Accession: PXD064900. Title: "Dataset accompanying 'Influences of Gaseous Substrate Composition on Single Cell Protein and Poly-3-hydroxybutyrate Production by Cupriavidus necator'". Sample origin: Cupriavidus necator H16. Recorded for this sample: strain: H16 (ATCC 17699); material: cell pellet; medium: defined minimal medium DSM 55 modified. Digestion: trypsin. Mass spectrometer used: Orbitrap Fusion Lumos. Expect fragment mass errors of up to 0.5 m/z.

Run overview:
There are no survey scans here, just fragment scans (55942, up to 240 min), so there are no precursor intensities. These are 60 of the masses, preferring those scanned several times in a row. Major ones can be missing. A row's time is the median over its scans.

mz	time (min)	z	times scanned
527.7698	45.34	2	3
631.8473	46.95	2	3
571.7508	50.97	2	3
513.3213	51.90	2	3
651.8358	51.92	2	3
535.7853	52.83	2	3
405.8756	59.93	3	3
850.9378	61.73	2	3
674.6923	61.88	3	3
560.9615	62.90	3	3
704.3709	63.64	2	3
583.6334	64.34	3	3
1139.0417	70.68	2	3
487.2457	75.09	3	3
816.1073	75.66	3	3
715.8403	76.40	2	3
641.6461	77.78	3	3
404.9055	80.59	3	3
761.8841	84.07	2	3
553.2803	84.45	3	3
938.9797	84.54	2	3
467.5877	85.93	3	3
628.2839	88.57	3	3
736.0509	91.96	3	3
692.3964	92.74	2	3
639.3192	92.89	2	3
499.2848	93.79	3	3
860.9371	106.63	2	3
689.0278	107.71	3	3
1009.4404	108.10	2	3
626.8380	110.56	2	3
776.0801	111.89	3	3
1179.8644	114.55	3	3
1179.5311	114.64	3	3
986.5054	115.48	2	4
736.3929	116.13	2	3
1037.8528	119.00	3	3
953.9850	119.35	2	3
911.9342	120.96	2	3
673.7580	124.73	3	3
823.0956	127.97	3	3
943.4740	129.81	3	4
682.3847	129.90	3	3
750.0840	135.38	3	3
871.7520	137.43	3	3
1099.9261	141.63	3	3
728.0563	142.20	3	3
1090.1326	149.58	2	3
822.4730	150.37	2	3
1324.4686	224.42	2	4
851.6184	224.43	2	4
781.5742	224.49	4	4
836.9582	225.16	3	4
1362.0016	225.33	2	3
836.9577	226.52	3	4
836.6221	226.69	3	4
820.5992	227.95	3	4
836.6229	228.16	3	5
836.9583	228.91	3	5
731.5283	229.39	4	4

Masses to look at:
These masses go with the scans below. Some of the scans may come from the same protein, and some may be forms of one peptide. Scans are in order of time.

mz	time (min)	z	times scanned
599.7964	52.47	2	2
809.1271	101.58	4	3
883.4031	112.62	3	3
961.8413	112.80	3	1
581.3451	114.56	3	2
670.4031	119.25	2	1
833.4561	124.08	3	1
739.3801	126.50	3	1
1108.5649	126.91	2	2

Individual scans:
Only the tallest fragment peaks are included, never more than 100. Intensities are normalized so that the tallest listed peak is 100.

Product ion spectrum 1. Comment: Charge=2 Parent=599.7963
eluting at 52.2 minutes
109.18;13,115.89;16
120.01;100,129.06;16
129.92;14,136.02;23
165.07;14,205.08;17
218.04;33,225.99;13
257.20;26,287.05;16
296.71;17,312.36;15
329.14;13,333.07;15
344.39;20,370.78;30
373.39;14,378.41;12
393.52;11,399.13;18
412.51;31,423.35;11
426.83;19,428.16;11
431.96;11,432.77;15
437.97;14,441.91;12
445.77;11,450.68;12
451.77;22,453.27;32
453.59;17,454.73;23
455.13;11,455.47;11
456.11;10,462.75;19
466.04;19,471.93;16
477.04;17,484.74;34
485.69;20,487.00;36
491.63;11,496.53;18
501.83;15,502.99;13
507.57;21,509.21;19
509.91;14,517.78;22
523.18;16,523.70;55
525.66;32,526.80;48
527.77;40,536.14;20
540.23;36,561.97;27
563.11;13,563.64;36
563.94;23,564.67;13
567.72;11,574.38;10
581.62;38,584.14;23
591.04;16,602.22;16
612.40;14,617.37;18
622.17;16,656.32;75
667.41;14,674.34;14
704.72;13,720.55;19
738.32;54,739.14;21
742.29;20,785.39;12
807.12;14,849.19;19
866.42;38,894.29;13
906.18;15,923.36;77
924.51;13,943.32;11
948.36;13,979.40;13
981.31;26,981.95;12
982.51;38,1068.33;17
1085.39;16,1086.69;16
Likeliest peptide: GAFGQTNYAAAK, 0.99
From: Acetoacetyl-CoA reductase (phaB2, Q0KA69)
Ion assignments: 120.01 (imm(F)), 129.06 (b2 or y1-H2O), 136.02 (imm(Y)), 218.04 (y2), 333.07 (b4), 523.18 (y5), 738.32 (y7), 739.14 (y7 M+1), 866.42 (y8), 923.36 (y9), 924.51 (y9 M+1), 981.31 (b10)

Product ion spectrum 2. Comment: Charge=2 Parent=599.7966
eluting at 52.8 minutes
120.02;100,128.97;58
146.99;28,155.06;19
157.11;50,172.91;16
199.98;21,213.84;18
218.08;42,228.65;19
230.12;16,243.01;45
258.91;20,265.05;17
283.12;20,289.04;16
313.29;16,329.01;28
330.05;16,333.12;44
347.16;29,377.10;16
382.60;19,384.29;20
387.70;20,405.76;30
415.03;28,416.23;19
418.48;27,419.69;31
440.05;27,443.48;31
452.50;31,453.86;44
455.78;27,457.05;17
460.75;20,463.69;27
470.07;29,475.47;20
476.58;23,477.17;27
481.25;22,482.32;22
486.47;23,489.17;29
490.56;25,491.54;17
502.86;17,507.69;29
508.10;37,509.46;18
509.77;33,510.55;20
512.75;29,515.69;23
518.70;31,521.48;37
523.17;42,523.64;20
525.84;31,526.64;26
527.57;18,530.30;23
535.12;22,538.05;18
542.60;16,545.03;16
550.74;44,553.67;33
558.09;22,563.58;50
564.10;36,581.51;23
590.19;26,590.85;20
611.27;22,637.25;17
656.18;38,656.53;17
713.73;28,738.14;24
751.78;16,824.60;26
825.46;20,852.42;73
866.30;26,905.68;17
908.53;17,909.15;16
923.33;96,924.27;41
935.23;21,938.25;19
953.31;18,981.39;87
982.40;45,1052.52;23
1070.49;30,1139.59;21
Same precursor as scan 1. The peaks in common include that scan's b4, b10, y2, y5, y8 and y9.
Likeliest peptide: GAFGQTNYAAAK, 0.99
From: Acetoacetyl-CoA reductase (phaB2, Q0KA69)
Ion assignments: 120.02 (imm(F)), 128.97 (b2), 146.99 (y1), 218.08 (y2), 289.04 (y3), 333.12 (b4), 523.17 (y5), 590.85 (p-H2O 2+), 637.25 (y6), 866.30 (y8), 923.33 (y9), 924.27 (y9 M+1), 981.39 (b10), 982.40 (b10 M+1), 1052.52 (b11 or y10-H2O), 1070.49 (y10)

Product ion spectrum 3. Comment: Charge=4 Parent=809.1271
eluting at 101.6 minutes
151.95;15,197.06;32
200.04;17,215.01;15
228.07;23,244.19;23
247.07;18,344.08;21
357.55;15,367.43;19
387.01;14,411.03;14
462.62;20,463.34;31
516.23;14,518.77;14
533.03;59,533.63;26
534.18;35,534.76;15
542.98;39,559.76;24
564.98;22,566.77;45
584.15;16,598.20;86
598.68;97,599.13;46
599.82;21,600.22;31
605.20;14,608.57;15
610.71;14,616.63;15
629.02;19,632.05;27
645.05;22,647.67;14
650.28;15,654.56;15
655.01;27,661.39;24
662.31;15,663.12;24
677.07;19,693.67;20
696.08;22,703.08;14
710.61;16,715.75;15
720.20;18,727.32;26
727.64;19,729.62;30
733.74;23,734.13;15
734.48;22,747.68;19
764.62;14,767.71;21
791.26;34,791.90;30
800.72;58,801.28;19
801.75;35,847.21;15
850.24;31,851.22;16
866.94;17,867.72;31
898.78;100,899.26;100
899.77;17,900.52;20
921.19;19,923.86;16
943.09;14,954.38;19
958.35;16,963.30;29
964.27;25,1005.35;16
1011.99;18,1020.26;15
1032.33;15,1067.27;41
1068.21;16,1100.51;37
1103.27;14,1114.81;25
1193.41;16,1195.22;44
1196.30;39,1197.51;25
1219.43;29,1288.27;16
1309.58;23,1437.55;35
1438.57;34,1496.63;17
Likeliest peptide: M(ox)QEERDFDQIEPVFFSTSNAGGKAPAM(ox)AK, 0.90
From: Aspartate-semialdehyde dehydrogenase (asd, Q0K8H1)
Ion assignments: 200.04 (y2-H2O), 387.01 (b3-H2O), 533.03 (y5), 559.76 (y12 2+), 598.20 (b9 2+), 655.01 (b10 2+), 727.32 (y15 2+), 767.71 (b12 2+), 800.72 (y16 2+), 850.24 (y17 2+), 898.78 (y18 2+), 963.30 (y19 2+), 1020.26 (y20 2+), 1067.27 (b8), 1068.21 (b8 M+1), 1195.22 (b9), 1196.30 (b9 M+1), 1219.43 (y13), 1437.55 (b11), 1438.57 (b11 M+1)

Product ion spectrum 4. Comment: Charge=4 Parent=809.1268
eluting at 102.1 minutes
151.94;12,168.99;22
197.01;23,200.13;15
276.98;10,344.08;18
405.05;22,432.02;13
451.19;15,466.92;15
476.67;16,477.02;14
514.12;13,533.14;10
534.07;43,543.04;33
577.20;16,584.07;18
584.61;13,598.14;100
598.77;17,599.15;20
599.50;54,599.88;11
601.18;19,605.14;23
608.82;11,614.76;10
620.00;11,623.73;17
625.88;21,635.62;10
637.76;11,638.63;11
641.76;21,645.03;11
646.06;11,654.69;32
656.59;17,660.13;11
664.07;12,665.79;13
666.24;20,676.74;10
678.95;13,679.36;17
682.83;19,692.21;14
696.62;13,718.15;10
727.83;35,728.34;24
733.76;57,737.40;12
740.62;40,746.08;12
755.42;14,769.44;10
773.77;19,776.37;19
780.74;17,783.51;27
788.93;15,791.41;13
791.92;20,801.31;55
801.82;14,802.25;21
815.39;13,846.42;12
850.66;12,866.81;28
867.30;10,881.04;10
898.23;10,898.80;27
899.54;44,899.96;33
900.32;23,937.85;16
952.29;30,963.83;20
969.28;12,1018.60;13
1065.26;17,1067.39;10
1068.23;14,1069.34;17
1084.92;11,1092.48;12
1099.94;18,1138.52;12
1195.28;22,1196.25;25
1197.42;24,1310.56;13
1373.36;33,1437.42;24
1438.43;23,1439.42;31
Same precursor as scan 3. Recurring here: that scan's b8, b9, b9 2+, b10 2+, b11, y5, y17 2+ and y18 2+.
Likeliest peptide: M(ox)QEERDFDQIEPVFFSTSNAGGKAPAM(ox)AK, 0.99
From: Aspartate-semialdehyde dehydrogenase (asd, Q0K8H1)
Ion assignments: 405.05 (b3), 476.67 (b7 2+), 533.14 (y5), 534.07 (b4), 598.14 (b9 2+), 599.50 (y18 3+), 654.69 (b10 2+), 727.83 (y15 2+), 801.31 (y16 2+), 846.42 (y9), 850.66 (y17 2+), 898.80 (y18 2+), 952.29 (b7), 1067.39 (b8), 1195.28 (b9), 1437.42 (b11), 1438.43 (b11 M+1)

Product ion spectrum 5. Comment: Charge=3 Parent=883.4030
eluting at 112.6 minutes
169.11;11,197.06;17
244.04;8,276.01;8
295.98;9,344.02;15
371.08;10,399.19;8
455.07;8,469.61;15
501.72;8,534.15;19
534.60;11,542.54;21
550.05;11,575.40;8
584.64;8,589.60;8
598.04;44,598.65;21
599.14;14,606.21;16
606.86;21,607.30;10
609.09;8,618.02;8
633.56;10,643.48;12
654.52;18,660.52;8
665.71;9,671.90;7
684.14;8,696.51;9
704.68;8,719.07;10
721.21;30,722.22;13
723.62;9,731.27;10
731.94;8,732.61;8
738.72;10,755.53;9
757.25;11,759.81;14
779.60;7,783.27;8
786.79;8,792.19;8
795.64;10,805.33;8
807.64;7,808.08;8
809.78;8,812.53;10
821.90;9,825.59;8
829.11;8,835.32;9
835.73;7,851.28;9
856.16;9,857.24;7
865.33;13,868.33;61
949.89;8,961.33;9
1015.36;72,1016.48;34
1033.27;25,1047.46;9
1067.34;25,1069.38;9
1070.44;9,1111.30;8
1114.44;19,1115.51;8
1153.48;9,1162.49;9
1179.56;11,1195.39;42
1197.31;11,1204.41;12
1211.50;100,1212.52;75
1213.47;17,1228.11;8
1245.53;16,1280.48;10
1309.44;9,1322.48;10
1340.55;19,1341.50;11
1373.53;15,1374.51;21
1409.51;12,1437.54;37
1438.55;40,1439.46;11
Compared with scan 4, the neutral mass is about 585.29 Da lighter. Recurring here: scan 4's b4, b8, b9, b9 2+ and b11. Shifted by that mass, divided by the ion's charge: that scan's y18 2+ to 606.21 (y12 2+ here).
Likeliest peptide: M(ox)QEERDFDQIEPVFFSTSNAGGK, 0.99
From: Aspartate-semialdehyde dehydrogenase (asd, Q0K8H1)
Ion assignments: 244.04 (y3-NH3), 276.01 (b2), 534.15 (b4), 598.04 (b9 2+), 606.21 (y12 2+), 721.21 (y8), 722.22 (y8 M+1), 805.33 (b6), 851.28 (y9-NH3), 868.33 (y9), 1015.36 (y10), 1016.48 (y10 M+1), 1067.34 (b8), 1114.44 (y11), 1115.51 (y11 M+1), 1195.39 (b9), 1211.50 (y12), 1212.52 (y12 M+1), 1280.48 (a10), 1340.55 (y13), 1341.50 (y13 M+1), 1437.54 (b11), 1438.55 (b11 M+1)

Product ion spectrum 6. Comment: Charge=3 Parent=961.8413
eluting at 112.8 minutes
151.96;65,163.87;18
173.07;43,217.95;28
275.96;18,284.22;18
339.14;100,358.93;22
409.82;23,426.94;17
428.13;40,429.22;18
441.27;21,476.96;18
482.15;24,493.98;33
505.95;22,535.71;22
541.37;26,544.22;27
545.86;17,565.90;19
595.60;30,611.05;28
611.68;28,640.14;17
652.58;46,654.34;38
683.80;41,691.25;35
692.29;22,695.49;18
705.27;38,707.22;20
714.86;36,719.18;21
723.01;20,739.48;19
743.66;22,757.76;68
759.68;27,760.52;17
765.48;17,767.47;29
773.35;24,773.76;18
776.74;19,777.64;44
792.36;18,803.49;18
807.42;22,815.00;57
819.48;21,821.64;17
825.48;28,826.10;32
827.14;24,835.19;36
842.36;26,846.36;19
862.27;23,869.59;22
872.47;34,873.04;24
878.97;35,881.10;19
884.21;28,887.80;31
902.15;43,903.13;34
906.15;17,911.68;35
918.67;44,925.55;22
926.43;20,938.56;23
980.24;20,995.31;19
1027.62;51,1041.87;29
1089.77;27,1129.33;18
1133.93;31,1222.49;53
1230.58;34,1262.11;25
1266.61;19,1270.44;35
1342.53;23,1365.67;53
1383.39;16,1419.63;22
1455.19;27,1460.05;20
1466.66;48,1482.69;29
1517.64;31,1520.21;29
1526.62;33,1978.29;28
Likeliest peptide: VVPNTRDASM(ox)TDLTPAAVTGTLNIPVGR as its M+1 isotope, 0.98
From: Aspartate-semialdehyde dehydrogenase (asd, Q0K8H1)
Ion assignments: 428.13 (y4), 541.37 (y5), 544.22 (b10 2+), 652.58 (b12 2+), 683.80 (y14 2+), 759.68 (b14 2+), 869.59 (y8), 878.97 (b17 2+), 1027.62 (y10), 1342.53 (y26 2+), 1365.67 (y14), 1466.66 (y15), 1517.64 (b14)

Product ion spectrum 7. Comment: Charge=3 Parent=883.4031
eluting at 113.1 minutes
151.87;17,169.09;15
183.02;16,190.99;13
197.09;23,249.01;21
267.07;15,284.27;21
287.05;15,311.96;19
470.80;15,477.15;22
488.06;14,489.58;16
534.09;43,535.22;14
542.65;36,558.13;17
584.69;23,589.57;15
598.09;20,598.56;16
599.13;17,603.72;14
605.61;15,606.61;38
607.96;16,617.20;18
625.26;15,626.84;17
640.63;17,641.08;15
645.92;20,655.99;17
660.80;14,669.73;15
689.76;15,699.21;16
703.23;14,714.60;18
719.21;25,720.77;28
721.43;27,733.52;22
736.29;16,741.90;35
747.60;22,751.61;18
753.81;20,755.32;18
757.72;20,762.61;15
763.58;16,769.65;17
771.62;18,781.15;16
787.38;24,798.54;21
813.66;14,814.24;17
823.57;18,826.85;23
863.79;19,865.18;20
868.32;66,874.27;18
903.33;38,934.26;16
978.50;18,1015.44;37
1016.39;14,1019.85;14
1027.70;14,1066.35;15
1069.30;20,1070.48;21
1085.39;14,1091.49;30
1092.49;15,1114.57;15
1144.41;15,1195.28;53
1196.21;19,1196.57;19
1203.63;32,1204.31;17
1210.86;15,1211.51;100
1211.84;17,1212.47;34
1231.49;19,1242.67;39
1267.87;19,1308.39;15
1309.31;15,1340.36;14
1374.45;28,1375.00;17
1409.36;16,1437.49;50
The same precursor as scan 5. Recurring here: scan 5's b4, b9, b11, y9, y10, y12 and y12 2+.
Likeliest peptide: M(ox)QEERDFDQIEPVFFSTSNAGGK, 0.90
From: Aspartate-semialdehyde dehydrogenase (asd, Q0K8H1)
Ion assignments: 267.07 (y6 2+), 534.09 (b4), 535.22 (b4 M+1), 606.61 (y12 2+), 617.20 (y7-NH3), 703.23 (y8-H2O), 719.21 (b11 2+), 868.32 (y9), 934.26 (b7-H2O), 1015.44 (y10), 1016.39 (y10 M+1), 1195.28 (b9), 1196.21 (b9 M+1), 1211.51 (y12), 1242.67 (b22-H2O 2+ or y22-NH3 2+), 1308.39 (b10), 1309.31 (b10 M+1), 1437.49 (b11)

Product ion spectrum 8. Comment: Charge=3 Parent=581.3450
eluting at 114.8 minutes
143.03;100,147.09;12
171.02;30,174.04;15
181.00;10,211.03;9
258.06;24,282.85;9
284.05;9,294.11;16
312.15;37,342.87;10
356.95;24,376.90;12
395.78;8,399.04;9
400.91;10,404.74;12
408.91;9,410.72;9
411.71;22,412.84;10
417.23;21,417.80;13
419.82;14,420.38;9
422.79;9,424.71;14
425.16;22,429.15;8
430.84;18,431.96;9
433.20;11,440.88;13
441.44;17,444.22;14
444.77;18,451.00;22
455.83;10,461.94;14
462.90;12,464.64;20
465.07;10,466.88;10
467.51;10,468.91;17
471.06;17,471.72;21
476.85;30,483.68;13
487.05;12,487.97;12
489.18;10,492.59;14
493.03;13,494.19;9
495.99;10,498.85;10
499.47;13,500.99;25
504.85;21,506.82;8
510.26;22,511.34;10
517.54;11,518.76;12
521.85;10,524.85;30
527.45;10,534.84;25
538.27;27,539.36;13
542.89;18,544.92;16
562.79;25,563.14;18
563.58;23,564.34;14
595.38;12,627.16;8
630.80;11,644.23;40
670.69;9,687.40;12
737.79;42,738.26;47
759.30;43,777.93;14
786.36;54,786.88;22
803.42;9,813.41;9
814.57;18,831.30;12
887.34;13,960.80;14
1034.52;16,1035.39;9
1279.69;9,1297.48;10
Likeliest peptide: unassigned

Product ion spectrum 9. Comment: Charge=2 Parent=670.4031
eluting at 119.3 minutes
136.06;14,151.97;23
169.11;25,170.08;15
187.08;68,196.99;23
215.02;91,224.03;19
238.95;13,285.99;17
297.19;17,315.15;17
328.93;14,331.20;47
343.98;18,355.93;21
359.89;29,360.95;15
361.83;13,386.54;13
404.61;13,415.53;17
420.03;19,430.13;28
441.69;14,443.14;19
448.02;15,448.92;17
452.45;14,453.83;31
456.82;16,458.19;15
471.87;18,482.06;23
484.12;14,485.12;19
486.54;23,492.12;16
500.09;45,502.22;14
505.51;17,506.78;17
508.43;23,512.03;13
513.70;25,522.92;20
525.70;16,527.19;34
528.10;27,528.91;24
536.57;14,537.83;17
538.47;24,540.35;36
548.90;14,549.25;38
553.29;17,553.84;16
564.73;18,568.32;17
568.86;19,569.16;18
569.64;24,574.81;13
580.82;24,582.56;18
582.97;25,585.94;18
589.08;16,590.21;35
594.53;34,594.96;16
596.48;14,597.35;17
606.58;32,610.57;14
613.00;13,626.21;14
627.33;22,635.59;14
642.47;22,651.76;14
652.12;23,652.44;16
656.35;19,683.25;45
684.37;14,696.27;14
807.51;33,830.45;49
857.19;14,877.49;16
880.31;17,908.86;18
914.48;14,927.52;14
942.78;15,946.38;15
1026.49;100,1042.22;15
Likeliest peptide: TIVPVFGVPVPSK, 0.99
From: N5-carboxyaminoimidazole ribonucleotide mutase (purE, Q0KE52)
Ion assignments: 187.08 (a2), 196.99 (b2-H2O), 215.02 (b2), 331.20 (y3), 430.13 (y4), 527.19 (y5), 626.21 (y6), 683.25 (y7), 684.37 (y7 M+1), 696.27 (b7-H2O), 830.45 (y8), 1026.49 (y10)

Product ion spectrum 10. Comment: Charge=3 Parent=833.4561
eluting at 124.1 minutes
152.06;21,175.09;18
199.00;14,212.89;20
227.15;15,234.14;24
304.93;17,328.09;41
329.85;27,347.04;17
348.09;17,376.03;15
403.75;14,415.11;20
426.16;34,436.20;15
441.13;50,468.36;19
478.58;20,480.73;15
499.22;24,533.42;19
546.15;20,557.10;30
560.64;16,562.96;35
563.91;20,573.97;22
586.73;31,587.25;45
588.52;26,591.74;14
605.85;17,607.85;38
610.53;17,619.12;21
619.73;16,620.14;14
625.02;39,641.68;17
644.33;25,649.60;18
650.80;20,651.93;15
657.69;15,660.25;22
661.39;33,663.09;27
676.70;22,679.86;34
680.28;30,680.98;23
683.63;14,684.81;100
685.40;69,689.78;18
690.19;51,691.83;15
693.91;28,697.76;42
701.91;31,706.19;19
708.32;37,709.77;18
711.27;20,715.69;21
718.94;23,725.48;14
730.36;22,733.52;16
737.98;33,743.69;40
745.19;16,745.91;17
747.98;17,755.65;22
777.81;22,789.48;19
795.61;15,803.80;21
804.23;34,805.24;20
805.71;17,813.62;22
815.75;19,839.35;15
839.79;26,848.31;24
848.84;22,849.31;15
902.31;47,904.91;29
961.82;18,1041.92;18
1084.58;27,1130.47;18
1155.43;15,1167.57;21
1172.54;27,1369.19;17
Likeliest peptide: M(ox)KDDAIIVLDPVNQGVIKDALSK, 0.99
From: Aspartate-semialdehyde dehydrogenase (asd, Q0K8H1)
Ion assignments: 234.14 (y2), 347.04 (y3), 587.25 (y11 2+), 661.39 (y6), 684.81 (y13 2+), 690.19 (b6), 813.62 (b15 2+), 848.31 (y16 2+), 902.31 (b8), 904.91 (y17 2+), 961.82 (y18 2+), 1130.47 (b10), 1172.54 (y11)

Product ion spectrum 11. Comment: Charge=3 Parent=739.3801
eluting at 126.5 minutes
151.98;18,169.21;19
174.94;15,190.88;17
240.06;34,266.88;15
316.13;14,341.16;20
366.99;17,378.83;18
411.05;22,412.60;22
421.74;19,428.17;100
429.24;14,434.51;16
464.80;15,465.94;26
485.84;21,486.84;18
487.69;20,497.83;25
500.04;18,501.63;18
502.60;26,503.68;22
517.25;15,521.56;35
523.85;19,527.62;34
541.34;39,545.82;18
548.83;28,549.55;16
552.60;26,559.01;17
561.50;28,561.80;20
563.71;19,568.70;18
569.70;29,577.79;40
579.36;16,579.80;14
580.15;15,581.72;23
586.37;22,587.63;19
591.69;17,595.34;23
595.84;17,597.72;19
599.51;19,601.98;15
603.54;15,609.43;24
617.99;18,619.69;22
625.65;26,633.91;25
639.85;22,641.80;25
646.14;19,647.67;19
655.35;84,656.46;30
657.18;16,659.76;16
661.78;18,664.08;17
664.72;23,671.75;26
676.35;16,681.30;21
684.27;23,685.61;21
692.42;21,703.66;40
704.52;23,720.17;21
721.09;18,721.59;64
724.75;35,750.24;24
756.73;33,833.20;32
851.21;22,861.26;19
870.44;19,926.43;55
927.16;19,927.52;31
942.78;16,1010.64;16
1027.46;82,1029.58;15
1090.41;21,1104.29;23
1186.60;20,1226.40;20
Likeliest peptide: DASM(ox)TDLTPAAVTGTLNIPVGR, 0.90
From: Aspartate-semialdehyde dehydrogenase (asd, Q0K8H1)
Ion assignments: 428.17 (y4), 429.24 (y4 M+1), 541.34 (y5), 545.82 (b11 2+), 563.71 (y11 2+), 595.34 (b12 2+), 599.51 (y12 2+), 655.35 (y6), 656.46 (y6 M+1), 724.75 (b15 2+), 750.24 (b7), 833.20 (b8-H2O), 851.21 (b8), 926.43 (y9), 1027.46 (y10), 1090.41 (b11)

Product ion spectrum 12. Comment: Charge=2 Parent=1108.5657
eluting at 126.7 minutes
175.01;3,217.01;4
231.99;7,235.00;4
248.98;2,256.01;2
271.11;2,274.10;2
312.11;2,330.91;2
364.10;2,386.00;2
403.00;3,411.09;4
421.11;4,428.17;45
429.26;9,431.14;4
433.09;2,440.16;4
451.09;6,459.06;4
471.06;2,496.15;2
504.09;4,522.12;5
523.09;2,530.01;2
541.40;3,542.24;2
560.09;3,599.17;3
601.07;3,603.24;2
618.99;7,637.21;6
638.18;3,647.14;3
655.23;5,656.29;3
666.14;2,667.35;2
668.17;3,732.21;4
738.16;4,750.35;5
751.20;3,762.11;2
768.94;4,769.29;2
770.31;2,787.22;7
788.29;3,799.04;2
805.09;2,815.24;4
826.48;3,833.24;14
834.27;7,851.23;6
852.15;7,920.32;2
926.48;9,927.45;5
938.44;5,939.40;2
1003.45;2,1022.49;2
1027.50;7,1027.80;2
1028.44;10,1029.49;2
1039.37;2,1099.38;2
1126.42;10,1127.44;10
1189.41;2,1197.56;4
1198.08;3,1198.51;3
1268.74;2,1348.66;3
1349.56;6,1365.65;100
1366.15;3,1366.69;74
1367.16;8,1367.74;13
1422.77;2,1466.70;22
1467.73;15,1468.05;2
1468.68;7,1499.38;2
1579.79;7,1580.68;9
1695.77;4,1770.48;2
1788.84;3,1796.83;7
The same neutral mass as scan 11, in a different charge state and at about the same time. Shared peaks include that scan's b8, y4, y6, y9 and y10.
Likeliest peptide: DASM(ox)TDLTPAAVTGTLNIPVGR, 0.99
From: Aspartate-semialdehyde dehydrogenase (asd, Q0K8H1)
Ion assignments: 175.01 (y1), 231.99 (y2), 256.01 (b3-H2O), 274.10 (b3), 403.00 (b4-H2O), 411.09 (y4-NH3), 421.11 (b4), 428.17 (y4), 429.26 (y4 M+1), 504.09 (b5-H2O), 522.12 (b5), 523.09 (b5 M+1), 618.99 (b6-H2O), 655.23 (y6), 732.21 (b7-H2O), 833.24 (b8-H2O), 834.27 (b8-H2O M+1), 851.23 (b8), 920.32 (a9), 926.48 (y9), 927.45 (y9 M+1), 1027.50 (y10), 1126.42 (y11), 1189.41 (b12), 1197.56 (y12), 1348.66 (y14-NH3), 1365.65 (y14), 1466.70 (y15), 1467.73 (y15 M+1), 1579.79 (y16), 1580.68 (y16 M+1), 1788.84 (b18)

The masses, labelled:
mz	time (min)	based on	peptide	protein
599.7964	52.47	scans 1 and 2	GAFGQTNYAAAK	phaB2
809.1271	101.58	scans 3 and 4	M(ox)QEERDFDQIEPVFFSTSNAGGKAPAM(ox)AK	asd
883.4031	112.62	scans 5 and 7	M(ox)QEERDFDQIEPVFFSTSNAGGK	asd
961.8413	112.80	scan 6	VVPNTRDASM(ox)TDLTPAAVTGTLNIPVGR as its M+1 isotope	asd
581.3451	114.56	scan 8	unassigned	-
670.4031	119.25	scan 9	TIVPVFGVPVPSK	purE
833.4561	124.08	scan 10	M(ox)KDDAIIVLDPVNQGVIKDALSK	asd
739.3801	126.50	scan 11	DASM(ox)TDLTPAAVTGTLNIPVGR	asd
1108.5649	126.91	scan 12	DASM(ox)TDLTPAAVTGTLNIPVGR	asd

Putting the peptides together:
- Scans 3, 4, 5, 6, 7, 10, 11 and 12: 5 peptides of Aspartate-semialdehyde dehydrogenase (asd, Q0K8H1). These scans cover residues 20-48, 102-124 and 313-340 of its 378 residues.